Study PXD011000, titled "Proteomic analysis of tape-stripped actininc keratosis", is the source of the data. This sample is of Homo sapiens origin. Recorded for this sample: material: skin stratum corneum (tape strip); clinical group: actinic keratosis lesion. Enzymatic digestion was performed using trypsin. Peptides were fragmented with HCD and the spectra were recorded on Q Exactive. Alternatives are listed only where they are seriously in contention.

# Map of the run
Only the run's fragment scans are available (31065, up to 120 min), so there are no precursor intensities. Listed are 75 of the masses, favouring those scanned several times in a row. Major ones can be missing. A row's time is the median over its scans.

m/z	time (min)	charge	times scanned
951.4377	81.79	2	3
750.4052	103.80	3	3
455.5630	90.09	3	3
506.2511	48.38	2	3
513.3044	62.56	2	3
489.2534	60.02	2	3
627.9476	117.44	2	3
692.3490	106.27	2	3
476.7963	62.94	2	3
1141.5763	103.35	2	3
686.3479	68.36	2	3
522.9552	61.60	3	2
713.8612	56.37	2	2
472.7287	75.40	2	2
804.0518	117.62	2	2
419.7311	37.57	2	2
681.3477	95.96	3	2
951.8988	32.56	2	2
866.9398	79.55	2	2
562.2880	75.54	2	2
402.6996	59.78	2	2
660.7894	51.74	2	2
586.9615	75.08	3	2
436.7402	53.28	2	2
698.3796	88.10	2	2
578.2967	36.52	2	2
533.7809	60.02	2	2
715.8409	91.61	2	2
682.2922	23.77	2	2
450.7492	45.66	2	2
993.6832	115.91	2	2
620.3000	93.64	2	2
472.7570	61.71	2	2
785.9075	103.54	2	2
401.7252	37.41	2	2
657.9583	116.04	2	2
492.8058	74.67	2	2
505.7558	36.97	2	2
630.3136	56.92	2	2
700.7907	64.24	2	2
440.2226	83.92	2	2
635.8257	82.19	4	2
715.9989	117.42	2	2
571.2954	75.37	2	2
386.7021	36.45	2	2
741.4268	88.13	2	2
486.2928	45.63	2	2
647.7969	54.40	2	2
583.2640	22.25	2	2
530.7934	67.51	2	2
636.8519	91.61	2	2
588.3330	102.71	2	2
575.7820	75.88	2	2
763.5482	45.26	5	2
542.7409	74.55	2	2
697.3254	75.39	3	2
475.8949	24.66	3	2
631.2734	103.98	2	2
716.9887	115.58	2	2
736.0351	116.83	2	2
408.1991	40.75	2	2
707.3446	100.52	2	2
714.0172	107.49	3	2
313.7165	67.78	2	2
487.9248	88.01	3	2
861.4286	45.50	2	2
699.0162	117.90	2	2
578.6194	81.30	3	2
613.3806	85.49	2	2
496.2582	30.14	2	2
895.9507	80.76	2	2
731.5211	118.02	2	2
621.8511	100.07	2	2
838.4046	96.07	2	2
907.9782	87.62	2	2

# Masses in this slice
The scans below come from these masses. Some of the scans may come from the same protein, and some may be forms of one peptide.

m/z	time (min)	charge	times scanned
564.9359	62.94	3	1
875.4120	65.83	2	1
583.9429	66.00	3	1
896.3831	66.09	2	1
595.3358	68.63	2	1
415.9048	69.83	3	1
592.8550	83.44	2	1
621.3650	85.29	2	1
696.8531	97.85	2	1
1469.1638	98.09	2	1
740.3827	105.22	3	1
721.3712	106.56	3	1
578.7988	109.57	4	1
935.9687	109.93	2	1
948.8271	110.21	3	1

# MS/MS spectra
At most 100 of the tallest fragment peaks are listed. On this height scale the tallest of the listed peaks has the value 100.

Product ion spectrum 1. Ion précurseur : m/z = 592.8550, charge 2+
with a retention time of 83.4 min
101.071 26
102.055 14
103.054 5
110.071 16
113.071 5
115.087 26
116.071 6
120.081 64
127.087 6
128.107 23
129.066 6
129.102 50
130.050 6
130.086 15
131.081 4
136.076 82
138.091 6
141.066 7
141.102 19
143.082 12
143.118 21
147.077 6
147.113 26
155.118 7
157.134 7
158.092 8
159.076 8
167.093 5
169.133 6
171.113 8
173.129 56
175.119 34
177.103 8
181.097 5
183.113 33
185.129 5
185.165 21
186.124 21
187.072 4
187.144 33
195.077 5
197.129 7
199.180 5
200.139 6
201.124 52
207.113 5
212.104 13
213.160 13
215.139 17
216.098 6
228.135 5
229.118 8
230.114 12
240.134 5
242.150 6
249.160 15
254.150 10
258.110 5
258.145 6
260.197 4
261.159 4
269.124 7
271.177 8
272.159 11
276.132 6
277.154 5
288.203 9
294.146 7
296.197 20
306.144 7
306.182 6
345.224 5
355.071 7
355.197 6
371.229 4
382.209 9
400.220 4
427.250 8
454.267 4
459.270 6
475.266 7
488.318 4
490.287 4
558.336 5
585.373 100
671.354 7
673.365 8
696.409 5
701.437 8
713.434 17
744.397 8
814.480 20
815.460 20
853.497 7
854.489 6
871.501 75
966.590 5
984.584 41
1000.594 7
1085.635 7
Annotation: y1 (175.119), y2 (288.203), y4 (488.318), y5 (585.373), y6 (713.434), y7 (814.480), y8 (871.501), y9 (984.584), y10 (1085.635), b2 (201.124), b4 (371.229), y1-NH3 (158.092), y2-NH3 (271.177), y6-NH3 (696.409), y8-H2O (853.497), y8-H2O^2 (427.250), b2-H2O (183.113), b3-H2O (296.197), b5-H2O (454.267), a2 (173.129), internal TLG-H2O (254.150), internal TLG (272.159), internal LGTQ (400.220), immonium Q (101.071)
First choice: VTLGTQPTVLR (99%)

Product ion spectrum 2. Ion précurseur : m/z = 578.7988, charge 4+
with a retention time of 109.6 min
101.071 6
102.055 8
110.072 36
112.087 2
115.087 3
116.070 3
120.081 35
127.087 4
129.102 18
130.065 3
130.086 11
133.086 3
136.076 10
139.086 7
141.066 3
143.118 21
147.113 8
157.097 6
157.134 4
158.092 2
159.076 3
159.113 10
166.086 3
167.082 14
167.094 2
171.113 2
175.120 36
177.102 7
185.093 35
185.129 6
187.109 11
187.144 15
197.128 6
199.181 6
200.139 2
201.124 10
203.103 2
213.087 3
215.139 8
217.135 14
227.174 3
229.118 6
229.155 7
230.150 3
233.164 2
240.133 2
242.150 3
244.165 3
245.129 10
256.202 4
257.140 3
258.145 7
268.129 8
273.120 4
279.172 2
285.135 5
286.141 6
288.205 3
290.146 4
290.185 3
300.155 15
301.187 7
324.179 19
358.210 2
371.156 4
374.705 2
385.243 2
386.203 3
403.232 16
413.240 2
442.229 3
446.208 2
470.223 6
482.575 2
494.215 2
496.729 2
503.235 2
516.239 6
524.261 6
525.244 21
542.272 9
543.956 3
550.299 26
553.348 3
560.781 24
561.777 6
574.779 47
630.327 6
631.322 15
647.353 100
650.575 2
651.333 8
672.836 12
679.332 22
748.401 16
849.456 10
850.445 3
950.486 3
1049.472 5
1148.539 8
Annotation: y1 (175.120), y2 (290.146), y3 (403.232), y4 (550.299), y5 (647.353), y5^2 (324.179), y6 (748.401), y6^2 (374.705), y7 (849.456), y8 (950.486), b4 (542.272), b5 (679.332), b7^2 (446.208), b8^2 (496.729), b9 (1049.472), b9^2 (525.244), b10 (1148.539), b10^2 (574.779), b11^2 (631.322), y1-NH3 (158.092), y2-NH3 (273.120), y3-NH3 (386.203), y5-NH3 (630.327), b4-H2O (524.261), b9-H2O^2 (516.239), b12-H2O^2 (672.836), a1 (167.094), a5 (651.333), internal GV-CO (129.102), internal TG-H2O (141.066), internal GV (157.097), internal TG (159.076), internal PD-CO (185.093), internal IT-CO (187.144), internal IT-H2O (197.128), internal SI (201.124), internal TT (203.103), internal PD (213.087), internal IT (215.139), internal PF-CO (217.135), internal LD (229.118), internal TGV-H2O (240.133), internal PF (245.129), internal TGV (258.145), internal TTP (300.155), internal PFL (358.210), internal PDTG (371.156), internal PDTGV (470.223), immonium H (110.072), immonium R-NH3 (112.087), immonium F (120.081)
First choice: [Carbamidomethyl]-HFSIHPDTGVITTTTPFLDR (55%)

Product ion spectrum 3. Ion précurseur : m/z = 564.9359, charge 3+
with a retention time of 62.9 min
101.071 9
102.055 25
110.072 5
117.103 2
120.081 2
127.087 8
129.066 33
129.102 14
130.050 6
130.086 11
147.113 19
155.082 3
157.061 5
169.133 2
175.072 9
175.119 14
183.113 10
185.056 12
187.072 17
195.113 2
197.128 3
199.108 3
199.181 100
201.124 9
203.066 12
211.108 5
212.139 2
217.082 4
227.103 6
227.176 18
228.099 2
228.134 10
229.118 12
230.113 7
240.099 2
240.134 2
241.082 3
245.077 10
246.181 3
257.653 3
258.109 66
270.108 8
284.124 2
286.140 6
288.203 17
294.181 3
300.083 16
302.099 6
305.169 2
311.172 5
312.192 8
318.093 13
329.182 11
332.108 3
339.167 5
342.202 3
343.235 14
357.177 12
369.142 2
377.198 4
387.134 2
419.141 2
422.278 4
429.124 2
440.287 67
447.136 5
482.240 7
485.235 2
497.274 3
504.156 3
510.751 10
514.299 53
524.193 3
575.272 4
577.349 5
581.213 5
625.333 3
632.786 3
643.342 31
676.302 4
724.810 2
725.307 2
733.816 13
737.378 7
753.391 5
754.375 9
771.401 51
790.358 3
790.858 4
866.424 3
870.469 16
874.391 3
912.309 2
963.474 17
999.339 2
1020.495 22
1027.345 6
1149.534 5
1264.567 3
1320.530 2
Annotation: y1 (147.113), y2 (246.181), y3 (343.235), y4 (440.287), y5 (577.349), y6 (737.378), y7 (866.424), y8 (963.474), y8^2 (482.240), y9 (1020.495), y9^2 (510.751), y10 (1149.534), y10^2 (575.272), y11 (1264.567), y11^2 (632.786), y12^2 (676.302), y13^2 (733.816), y14^2 (790.358), b2 (227.176), b3 (342.202), y1-H2O (129.102), y1-NH3 (130.086), y4-H2O (422.278), y13-H2O^2 (724.810), y13-NH3^2 (725.307), a2 (199.181), internal EGP (284.124), internal PPV (294.181), internal DSD-H2O (300.083), internal DEG (302.099), internal DSD (318.093), internal SDE (332.108), internal PEC[Carbamidomethyl] (387.134), internal DSDE (447.136), internal PEC[Carbamidomethyl]H (524.193), immonium E (102.055), immonium H (110.072), y14^2 iso1 (790.858)
First choice: IIDSDEGPEC[Carbamidomethyl]HPPVK (99%)

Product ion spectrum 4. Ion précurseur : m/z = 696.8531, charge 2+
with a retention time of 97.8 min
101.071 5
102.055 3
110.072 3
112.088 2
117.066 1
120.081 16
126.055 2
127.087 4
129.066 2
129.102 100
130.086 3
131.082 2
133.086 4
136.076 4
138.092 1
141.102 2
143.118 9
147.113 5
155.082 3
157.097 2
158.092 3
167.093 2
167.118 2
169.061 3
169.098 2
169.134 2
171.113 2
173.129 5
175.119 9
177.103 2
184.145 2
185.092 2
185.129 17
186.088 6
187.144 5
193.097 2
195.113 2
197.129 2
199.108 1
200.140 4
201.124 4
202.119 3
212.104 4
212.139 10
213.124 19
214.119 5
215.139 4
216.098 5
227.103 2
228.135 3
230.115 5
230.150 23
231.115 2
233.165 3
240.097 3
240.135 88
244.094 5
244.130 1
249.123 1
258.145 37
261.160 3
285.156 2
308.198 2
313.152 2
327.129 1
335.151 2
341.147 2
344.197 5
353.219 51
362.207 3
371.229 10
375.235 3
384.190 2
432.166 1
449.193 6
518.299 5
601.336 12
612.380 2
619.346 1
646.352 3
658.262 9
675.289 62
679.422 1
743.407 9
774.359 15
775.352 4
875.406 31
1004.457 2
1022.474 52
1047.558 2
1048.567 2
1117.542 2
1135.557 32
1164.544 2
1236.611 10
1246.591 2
Annotation: y1 (175.119), y2 (335.151), y3 (449.193), y5 (675.289), y6 (774.359), y7 (875.406), y8 (1022.474), y9 (1135.557), y10 (1236.611), b1 (157.097), b2 (258.145), b3 (371.229), b4 (518.299), b5 (619.346), y1-NH3 (158.092), y3-NH3 (432.166), y5-NH3 (658.262), y8-H2O (1004.457), y9-H2O (1117.542), b2-H2O (240.135), b3-H2O (353.219), b5-H2O (601.336), a1 (129.102), a2 (230.150), internal VP-CO (169.134), internal TV-CO (173.129), internal TI-CO (187.144), internal VP (197.129), internal PE-CO (199.108), internal TV (201.124), internal TI (215.139), internal EN-CO (216.098), internal PE (227.103), internal FT-H2O (231.115), internal IF-CO (233.165), internal EN (244.094), internal FT (249.123), internal IF (261.160), internal PEN (341.147), internal TIF-H2O (344.197), internal TIF (362.207), immonium E (102.055), immonium R-NH3 (112.088), immonium F (120.081)
First choice: [Carbamidomethyl]-VTIFTVPENC[Carbamidomethyl]R (85%)

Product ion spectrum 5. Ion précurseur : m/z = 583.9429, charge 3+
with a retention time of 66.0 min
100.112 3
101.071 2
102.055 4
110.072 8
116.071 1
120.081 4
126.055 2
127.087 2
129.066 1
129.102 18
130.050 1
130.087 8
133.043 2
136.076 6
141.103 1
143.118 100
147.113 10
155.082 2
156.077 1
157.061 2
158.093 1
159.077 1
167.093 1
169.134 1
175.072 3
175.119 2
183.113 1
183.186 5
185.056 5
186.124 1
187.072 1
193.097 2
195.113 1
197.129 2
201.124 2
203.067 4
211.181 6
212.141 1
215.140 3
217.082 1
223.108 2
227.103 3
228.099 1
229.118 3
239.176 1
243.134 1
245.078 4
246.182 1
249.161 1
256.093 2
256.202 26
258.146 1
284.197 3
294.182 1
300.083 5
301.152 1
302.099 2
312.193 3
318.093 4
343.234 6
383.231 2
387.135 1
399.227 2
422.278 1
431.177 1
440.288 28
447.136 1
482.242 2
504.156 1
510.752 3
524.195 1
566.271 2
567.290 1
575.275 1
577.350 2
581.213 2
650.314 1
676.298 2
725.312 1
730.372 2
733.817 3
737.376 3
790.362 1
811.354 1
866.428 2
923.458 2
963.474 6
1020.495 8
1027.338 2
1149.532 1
Relative to scan 3, this peptide measures about 57.02 Da heavier. Recurring here: scan 3's y8^2, y9, y9^2, y10, y10^2, y12^2, y13^2 and y14^2. Moved by the same mass: that scan's b2 to 284.197, b3 to 399.227.
Annotation: y1 (147.113), y2 (246.182), y3 (343.234), y4 (440.288), y5 (577.350), y6 (737.376), y7 (866.428), y8 (963.474), y8^2 (482.242), y9 (1020.495), y9^2 (510.752), y10 (1149.532), y10^2 (575.275), y12^2 (676.298), y13^2 (733.817), y14^2 (790.362), b2 (284.197), b3 (399.227), y1-H2O (129.102), y1-NH3 (130.087), y4-H2O (422.278), y10-H2O^2 (566.271), y13-NH3^2 (725.312), a1 (143.118), a2 (256.202), internal GP-CO (127.087), internal GP (155.082), internal EG-CO (159.077), internal PV-CO (169.134), internal DS-CO (175.072), internal DS-H2O (185.056), internal EG (187.072), internal PP (195.113), internal PV (197.129), internal ID-CO (201.124), internal DS (203.067), internal DE-CO (217.082), internal PE (227.103), internal ID (229.118), internal DE (245.078), internal PPV (294.182), internal DSD-H2O (300.083), internal DEG (302.099), internal DSD (318.093), internal PEC[Carbamidomethyl] (387.135), internal IDSD (431.177), internal DSDE (447.136), internal PEC[Carbamidomethyl]H (524.195), immonium E (102.055), immonium H (110.072), immonium C(cam) (133.043)
First choice: [Carbamidomethyl]-IIDSDEGPEC[Carbamidomethyl]HPPVK (85%)

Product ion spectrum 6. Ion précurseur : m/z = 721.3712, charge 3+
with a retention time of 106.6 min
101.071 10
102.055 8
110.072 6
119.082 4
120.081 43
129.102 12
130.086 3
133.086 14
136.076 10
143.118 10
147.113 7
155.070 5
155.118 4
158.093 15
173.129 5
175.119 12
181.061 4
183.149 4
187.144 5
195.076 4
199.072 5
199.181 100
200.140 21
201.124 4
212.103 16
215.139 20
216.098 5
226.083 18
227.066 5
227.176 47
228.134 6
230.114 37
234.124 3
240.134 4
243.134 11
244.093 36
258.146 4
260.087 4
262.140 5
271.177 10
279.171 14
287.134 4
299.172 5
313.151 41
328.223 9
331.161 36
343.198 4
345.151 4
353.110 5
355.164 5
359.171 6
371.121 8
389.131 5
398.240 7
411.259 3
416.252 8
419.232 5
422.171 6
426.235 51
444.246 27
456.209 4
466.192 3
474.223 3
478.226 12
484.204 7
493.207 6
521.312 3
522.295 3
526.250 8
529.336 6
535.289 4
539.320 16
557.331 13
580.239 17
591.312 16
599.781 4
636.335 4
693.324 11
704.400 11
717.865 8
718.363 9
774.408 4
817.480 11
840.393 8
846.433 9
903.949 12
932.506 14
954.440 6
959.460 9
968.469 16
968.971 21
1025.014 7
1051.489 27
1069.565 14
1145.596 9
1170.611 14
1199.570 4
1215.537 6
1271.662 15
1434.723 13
Annotation: y1 (175.119), y4 (478.226), y5 (591.312), y6 (704.400), y7 (817.480), y8 (932.506), y9 (1069.565), y9^2 (535.289), y10 (1170.611), y11 (1271.662), y11^2 (636.335), y12 (1434.723), y12^2 (717.865), y13^2 (774.408), y15^2 (846.433), y16^2 (903.949), y17^2 (968.469), y18^2 (1025.014), b2 (227.176), y1-NH3 (158.093), y2-NH3 (287.134), y17-H2O^2 (959.460), a2 (199.181), a3 (328.223), internal GSI-H2O (240.134), internal GSI (258.146), internal DGS (260.087), internal EDGS (389.131), immonium E (102.055), immonium H (110.072), immonium Y (136.076), y12^2 iso1 (718.363), y17^2 iso1 (968.971)
First choice: ILEDGSIYTTHDLILSSER (99%)

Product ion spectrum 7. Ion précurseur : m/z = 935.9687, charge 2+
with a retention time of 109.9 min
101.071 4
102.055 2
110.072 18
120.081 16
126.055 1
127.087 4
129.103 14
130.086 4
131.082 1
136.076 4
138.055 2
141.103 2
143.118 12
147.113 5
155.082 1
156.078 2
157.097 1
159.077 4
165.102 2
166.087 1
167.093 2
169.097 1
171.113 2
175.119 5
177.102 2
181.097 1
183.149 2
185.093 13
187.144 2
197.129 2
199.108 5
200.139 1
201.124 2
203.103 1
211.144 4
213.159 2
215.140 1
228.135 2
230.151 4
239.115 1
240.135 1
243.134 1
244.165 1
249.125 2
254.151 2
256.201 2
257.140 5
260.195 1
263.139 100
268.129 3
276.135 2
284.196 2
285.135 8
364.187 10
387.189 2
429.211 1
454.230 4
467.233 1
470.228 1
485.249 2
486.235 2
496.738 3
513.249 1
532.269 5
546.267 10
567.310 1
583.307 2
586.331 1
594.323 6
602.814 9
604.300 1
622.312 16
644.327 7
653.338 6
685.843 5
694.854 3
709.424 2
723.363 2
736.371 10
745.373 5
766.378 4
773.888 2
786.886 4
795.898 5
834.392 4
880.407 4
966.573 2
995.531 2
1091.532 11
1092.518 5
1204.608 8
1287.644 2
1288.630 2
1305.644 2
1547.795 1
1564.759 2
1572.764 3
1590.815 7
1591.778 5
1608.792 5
Annotation: y1 (166.087), y2 (263.139), y3 (364.187), b2 (285.135), b4 (485.249), b5 (622.312), b7 (834.392), b9^2 (496.738), b10 (1091.532), b10^2 (546.267), b11 (1204.608), b11^2 (602.814), b12 (1305.644), b12^2 (653.338), b15 (1608.792), b4-H2O (467.233), b5-H2O (604.300), b12-H2O (1287.644), b12-H2O^2 (644.327), b13-H2O^2 (694.854), b14-H2O^2 (745.373), b15-H2O (1590.815), b15-H2O^2 (795.898), a2 (257.140), internal GV-CO (129.103), internal TG-CO (131.082), internal GV (157.097), internal TG (159.077), internal TP-CO (171.113), internal TP-H2O (181.097), internal TT-H2O (185.093), internal IT-CO (187.144), internal IT-H2O (197.129), internal TP (199.108), internal SI (201.124), internal TT (203.103), internal VI (213.159), internal IT (215.140), internal PDTGV (470.228), internal PDTGVI (583.307), immonium H (110.072), immonium F (120.081)
First choice: HFSIHPDTGVITTTTPF (99%)

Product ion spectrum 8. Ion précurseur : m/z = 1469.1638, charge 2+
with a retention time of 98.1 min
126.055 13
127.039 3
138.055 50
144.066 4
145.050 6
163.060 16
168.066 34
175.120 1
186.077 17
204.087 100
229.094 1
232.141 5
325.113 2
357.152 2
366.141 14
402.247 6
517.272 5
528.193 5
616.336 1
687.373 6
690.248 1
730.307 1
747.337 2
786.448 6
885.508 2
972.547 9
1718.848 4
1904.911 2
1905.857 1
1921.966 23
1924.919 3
Annotation: none
First choice: no peptide assigned

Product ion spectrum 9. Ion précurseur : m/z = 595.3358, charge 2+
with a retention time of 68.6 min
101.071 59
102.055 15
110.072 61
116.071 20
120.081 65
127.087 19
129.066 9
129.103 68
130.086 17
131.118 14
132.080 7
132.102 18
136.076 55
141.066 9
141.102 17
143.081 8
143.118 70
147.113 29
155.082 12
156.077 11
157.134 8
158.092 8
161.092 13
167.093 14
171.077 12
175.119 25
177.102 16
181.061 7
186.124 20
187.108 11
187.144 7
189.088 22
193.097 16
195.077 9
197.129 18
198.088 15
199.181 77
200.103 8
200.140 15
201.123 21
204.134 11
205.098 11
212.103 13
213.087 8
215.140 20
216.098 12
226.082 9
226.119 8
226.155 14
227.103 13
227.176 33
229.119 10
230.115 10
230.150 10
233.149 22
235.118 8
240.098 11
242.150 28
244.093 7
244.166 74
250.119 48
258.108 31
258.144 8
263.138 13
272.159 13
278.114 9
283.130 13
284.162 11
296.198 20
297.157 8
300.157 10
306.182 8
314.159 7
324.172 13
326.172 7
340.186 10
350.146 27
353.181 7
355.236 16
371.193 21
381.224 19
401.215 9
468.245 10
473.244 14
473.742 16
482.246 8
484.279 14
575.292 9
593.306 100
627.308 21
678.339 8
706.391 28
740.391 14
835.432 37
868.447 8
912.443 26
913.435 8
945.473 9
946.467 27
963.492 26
Annotation: y1 (147.113), y2 (244.166), y3 (381.224), y5 (593.306), y5^2 (297.157), y6 (706.391), y7 (835.432), y8 (963.492), y8^2 (482.246), b2 (227.176), b3 (355.236), b4 (484.279), y1-H2O (129.103), y1-NH3 (130.086), y2-H2O (226.155), y5-H2O (575.292), y8-H2O (945.473), y8-NH3 (946.467), y8-H2O^2 (473.244), a2 (199.181), internal IPD (326.172), internal Q[Deamidated]IP (340.186), internal PDH (350.146), internal LQQ[Deamidated] (371.193), internal QQ[Deamidated]IP (468.245), immonium Q (101.071), immonium H (110.072), y8-H2O^2 iso1 (473.742)
First choice: ILQQ[Deamidated]IPDHPK (99%)

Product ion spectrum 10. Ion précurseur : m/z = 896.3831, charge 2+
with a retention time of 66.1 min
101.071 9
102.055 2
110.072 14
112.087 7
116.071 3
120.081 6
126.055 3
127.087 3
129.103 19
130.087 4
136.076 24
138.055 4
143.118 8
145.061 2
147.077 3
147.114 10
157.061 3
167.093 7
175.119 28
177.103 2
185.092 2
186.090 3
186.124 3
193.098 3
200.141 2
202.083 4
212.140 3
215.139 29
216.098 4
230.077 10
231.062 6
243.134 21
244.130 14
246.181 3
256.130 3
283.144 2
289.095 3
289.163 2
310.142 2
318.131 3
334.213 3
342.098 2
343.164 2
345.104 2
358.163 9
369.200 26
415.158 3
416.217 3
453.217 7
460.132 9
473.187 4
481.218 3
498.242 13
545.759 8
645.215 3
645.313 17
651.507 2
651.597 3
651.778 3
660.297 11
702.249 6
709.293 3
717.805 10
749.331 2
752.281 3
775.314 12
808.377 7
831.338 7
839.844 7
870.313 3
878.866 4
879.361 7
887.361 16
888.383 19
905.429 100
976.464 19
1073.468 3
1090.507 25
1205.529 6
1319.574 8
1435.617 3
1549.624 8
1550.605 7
Annotation: y1 (175.119), y2 (369.200), y3 (498.242), y4 (645.313), y5 (808.377), y6 (905.429), y7 (976.464), y8 (1090.507), y8^2 (545.759), y9 (1205.529), y10 (1319.574), y10^2 (660.297), y11^2 (717.805), y12 (1549.624), y12^2 (775.314), y13^2 (839.844), b2 (243.134), b3 (358.163), b4 (473.187), b6 (702.249), y3-NH3 (481.218), y8-NH3 (1073.468), y10-NH3^2 (651.778), y11-NH3^2 (709.293), y13-NH3^2 (831.338), b8-NH3 (870.313), a2 (215.139), prec-H2O^2 (887.361), internal DN-CO (202.083), internal DN (230.077), internal DD (231.062), internal DDN (345.104), internal NDNA (415.158), internal DDND (460.132), immonium E (102.055), immonium H (110.072), immonium R-NH3 (112.087), immonium F (120.081), immonium Y (136.076)
First choice: IEDDNDNAPYFEH[Carbamidomethyl]R (90%)

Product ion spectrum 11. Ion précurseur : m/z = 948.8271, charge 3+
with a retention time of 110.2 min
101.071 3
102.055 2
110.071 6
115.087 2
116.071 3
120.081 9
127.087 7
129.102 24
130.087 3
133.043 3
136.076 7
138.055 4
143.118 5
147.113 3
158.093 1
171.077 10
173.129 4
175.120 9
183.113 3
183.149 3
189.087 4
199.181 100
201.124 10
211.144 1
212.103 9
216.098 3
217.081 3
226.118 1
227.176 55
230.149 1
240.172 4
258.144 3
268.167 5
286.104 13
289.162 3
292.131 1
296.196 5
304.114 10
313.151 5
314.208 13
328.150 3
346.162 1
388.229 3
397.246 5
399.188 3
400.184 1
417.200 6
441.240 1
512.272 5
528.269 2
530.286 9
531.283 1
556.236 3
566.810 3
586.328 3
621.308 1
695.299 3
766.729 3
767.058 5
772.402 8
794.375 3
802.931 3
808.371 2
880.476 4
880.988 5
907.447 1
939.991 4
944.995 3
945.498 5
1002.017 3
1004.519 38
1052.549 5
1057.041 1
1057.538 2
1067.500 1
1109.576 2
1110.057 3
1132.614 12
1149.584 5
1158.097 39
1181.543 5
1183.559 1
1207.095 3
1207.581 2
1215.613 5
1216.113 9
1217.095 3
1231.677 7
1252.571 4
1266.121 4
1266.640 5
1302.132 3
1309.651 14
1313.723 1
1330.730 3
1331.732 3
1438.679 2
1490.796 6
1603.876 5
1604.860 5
Annotation: y1 (175.120), y2 (289.162), y3 (388.229), y6 (794.375), y7 (907.447), y8 (1004.519), y9 (1132.614), y9^2 (566.810), y10 (1231.677), y11 (1330.730), y12 (1490.796), y13 (1603.876), y15^2 (880.476), y16^2 (944.995), y17^2 (1002.017), y18^2 (1052.549), y19^2 (1109.576), y20^2 (1158.097), y21^2 (1215.613), y22^2 (1266.121), y23^2 (1309.651), b2 (227.176), b3 (314.208), b5 (530.286), y1-NH3 (158.093), y11-NH3 (1313.723), y20-NH3^2 (1149.584), y21-NH3^2 (1207.095), b3-H2O (296.196), b4-H2O (397.246), b5-H2O (512.272), b10-H2O (1067.500), a2 (199.181), internal ST-H2O (171.077), internal IS-CO (173.129), internal IS-H2O (183.113), internal PL-CO (183.149), internal ST (189.087), internal IS (201.124), internal PL (211.144), internal PN (212.103), internal NT (216.098), internal TD (217.081), internal STD-H2O (286.104), internal STD (304.114), internal PNT (313.151), internal NEGV (400.184), internal ISTD (417.200), internal PNTNE (556.236), immonium E (102.055), immonium C(cam) (133.043), immonium Y (136.076), y16^2 iso1 (945.498), y21^2 iso1 (1216.113), y11 iso1 (1331.732)
First choice: IISTDPNTNEGVLC[Carbamidomethyl]VVKPLNYEVNR (99%)

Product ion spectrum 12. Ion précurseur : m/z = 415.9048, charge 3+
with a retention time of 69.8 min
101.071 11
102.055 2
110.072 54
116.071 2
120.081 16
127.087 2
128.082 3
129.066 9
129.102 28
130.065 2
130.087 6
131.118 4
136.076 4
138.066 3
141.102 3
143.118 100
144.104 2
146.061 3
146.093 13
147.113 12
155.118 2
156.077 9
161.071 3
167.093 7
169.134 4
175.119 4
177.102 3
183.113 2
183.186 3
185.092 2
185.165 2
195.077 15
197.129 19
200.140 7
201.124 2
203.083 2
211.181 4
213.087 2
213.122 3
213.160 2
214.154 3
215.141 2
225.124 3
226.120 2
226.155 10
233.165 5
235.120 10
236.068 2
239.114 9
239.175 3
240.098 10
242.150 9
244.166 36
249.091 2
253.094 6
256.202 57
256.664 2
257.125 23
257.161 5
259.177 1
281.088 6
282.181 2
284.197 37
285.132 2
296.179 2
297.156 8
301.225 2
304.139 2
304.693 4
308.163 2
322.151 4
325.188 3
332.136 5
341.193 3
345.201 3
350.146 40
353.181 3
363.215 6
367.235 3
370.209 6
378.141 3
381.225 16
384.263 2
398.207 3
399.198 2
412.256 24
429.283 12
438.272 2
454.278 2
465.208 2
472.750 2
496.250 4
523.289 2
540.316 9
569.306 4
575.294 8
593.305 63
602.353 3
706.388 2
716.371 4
Relative to scan 9, this peptide measures about 56.04 Da heavier. The peaks in common include that scan's y1, y2, y3, y5, y5^2 and y6. Shifted by that mass: that scan's b4 to 540.316.
Annotation: y1 (147.113), y2 (244.166), y3 (381.225), y4 (496.250), y5 (593.305), y5^2 (297.156), y6 (706.388), b2 (284.197), b3 (412.256), b4 (540.316), y1-H2O (129.102), y1-NH3 (130.087), y2-H2O (226.155), y3-H2O (363.215), y5-H2O (575.294), y8-H2O^2 (472.750), b4-NH3 (523.289), a1 (143.118), a2 (256.202), a3 (384.263), internal PD-CO (185.092), internal PD (213.087), internal LQ-CO (214.154), internal HP (235.120), internal LQ (242.150), internal DH (253.094), internal QQ (257.125), internal PDH (350.146), internal LQQ (370.209), immonium Q (101.071), immonium H (110.072)
First choice: [Carbamidomethyl]-ILQQIPDHPK (70%)

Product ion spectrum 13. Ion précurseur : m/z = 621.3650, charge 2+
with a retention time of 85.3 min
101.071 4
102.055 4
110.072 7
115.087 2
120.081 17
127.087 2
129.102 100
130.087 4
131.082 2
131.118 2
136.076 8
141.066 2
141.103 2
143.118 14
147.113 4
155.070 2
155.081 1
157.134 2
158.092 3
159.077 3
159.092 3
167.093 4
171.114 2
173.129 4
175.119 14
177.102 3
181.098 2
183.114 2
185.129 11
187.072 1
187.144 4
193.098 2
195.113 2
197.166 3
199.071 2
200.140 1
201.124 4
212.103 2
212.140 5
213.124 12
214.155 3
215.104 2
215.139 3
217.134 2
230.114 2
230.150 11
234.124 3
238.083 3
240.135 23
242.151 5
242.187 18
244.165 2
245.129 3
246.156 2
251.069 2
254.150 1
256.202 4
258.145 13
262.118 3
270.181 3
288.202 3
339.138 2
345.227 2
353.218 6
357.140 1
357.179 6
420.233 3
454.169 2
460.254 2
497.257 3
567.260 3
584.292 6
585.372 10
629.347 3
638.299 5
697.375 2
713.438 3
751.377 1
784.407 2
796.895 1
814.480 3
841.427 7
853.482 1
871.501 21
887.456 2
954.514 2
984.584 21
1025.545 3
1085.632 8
Compared with scan 1, this peptide measures about 57.02 Da heavier. Shared peaks include scan 1's y1, y2, y5, y6, y7, y8, y9 and y10. Moved by the same mass: scan 1's b2 to 258.145.
Annotation: y1 (175.119), y2 (288.202), y5 (585.372), y6 (713.438), y7 (814.480), y8 (871.501), y9 (984.584), y10 (1085.632), b2 (258.145), y1-NH3 (158.092), y8-H2O (853.482), b2-H2O (240.135), b3-H2O (353.218), a1 (129.102), a2 (230.150), internal GT-CO (131.082), internal GT-H2O (141.066), internal LG-CO (143.118), internal GT (159.077), internal LG (171.114), internal TV-CO (173.129), internal TV-H2O (183.114), internal TL-CO (187.144), internal TV (201.124), internal TQ-H2O (212.103), internal TL (215.139), internal TQ (230.114), immonium Q (101.071)
First choice: [Carbamidomethyl]-VTLGTQPTVLR (85%)

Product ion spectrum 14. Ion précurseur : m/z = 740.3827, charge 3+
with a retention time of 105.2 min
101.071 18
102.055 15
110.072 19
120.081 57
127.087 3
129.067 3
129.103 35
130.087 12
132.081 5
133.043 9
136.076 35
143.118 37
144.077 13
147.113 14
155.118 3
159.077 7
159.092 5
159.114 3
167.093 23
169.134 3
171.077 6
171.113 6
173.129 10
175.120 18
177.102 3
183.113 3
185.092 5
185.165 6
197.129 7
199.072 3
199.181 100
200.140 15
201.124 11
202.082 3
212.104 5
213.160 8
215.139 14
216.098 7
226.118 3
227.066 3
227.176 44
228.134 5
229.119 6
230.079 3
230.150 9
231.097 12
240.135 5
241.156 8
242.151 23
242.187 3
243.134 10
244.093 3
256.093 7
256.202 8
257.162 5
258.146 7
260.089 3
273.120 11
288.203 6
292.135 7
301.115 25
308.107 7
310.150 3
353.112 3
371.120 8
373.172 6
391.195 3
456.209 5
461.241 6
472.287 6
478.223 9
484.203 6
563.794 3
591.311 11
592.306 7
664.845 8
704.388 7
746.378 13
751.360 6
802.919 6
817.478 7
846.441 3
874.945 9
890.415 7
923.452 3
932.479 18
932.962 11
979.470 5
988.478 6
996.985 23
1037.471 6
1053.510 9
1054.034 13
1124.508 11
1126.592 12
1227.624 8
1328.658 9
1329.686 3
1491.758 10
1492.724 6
Compared with scan 6, this peptide measures about 57.03 Da heavier. Shared peaks include that scan's b2, y1, y4, y5, y6 and y7. Shifted by that mass, divided by the ion's charge: that scan's y9 to 1126.592, y9^2 to 563.794, y10 to 1227.624, y11^2 to 664.845, y12 to 1491.758.
Annotation: y1 (175.120), y3 (391.195), y4 (478.223), y5 (591.311), y6 (704.388), y7 (817.478), y9 (1126.592), y9^2 (563.794), y10 (1227.624), y11 (1328.658), y11^2 (664.845), y12 (1491.758), y12^2 (746.378), y13^2 (802.919), y14^2 (846.441), y15^2 (874.945), y17^2 (996.985), y18^2 (1053.510), b2 (227.176), y16-H2O^2 (923.452), y17-NH3^2 (988.478), a2 (199.181), internal GSI-H2O (240.135), internal GSI (258.146), internal DGS (260.089), internal DGSI (373.172), immonium E (102.055), immonium H (110.072), immonium Y (136.076)
First choice: ILEDGSIYTTH[Carbamidomethyl]DLILSSER (70%) / ILEDGSIYTTHD[Carbamidomethyl]LILSSER (5%)

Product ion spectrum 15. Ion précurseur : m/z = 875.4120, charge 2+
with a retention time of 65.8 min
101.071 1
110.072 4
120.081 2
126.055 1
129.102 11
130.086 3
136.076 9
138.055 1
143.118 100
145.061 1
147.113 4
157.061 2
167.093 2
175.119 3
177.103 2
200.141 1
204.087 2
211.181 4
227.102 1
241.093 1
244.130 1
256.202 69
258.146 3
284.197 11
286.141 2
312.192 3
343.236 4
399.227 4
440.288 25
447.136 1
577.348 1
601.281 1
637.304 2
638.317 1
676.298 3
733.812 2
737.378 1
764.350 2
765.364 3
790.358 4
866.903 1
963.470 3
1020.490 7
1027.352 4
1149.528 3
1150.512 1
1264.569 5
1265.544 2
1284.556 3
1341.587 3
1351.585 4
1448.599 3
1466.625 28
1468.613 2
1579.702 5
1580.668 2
The same neutral mass as scan 5, at another charge and at about the same time. The peaks in common include that scan's y5, y6, y8, y9, y10, y12^2, y13^2 and y14^2.
Annotation: y1 (147.113), y3 (343.236), y4 (440.288), y5 (577.348), y6 (737.378), y8 (963.470), y9 (1020.490), y10 (1149.528), y11 (1264.569), y12 (1351.585), y12^2 (676.298), y13 (1466.625), y13^2 (733.812), y14 (1579.702), y14^2 (790.358), b2 (284.197), b3 (399.227), b5 (601.281), y1-H2O (129.102), y1-NH3 (130.086), y13-H2O (1448.599), a1 (143.118), a2 (256.202), prec-NH3^2 (866.903), internal PE (227.102), internal DSDE (447.136), immonium H (110.072)
First choice: [Carbamidomethyl]-IIDSDEGPEC[Carbamidomethyl]HPPVK (75%)

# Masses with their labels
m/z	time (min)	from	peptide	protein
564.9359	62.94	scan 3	IIDSDEGPEC[Carbamidomethyl]HPPVK	DSC1
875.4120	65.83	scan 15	[Carbamidomethyl]-IIDSDEGPEC[Carbamidomethyl]HPPVK (uncertain)	DSC1, if the peptide is right
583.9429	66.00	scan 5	[Carbamidomethyl]-IIDSDEGPEC[Carbamidomethyl]HPPVK	DSC1
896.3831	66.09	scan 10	IEDDNDNAPYFEH[Carbamidomethyl]R	DSC1
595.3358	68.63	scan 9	ILQQ[Deamidated]IPDHPK	DSC1
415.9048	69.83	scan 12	[Carbamidomethyl]-ILQQIPDHPK (uncertain)	DSC1, if the peptide is right
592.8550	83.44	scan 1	VTLGTQPTVLR	DDB1
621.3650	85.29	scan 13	[Carbamidomethyl]-VTLGTQPTVLR	DDB1
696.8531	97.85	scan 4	[Carbamidomethyl]-VTIFTVPENC[Carbamidomethyl]R	DSC1
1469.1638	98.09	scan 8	unknown	-
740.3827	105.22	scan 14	ILEDGSIYTTH[Carbamidomethyl]DLILSSER (uncertain)	DSC1, if the peptide is right
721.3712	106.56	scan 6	ILEDGSIYTTHDLILSSER	DSC1
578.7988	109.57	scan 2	[Carbamidomethyl]-HFSIHPDTGVITTTTPFLDR (uncertain)	DSC1, if the peptide is right
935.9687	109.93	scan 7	HFSIHPDTGVITTTTPF	DSC1
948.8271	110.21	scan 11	IISTDPNTNEGVLC[Carbamidomethyl]VVKPLNYEVNR	DSC1

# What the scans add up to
- Scans 3, 4, 5, 6, 7, 9, 10 and 11: 7 peptides of Desmocollin-1 (DSC1, Q08554). These scans cover residues 71-89, 232-256, 283-309, 404-428 and 462-476 of its 894 residues. Scans 2, 12, 14 and 15 may belong here too.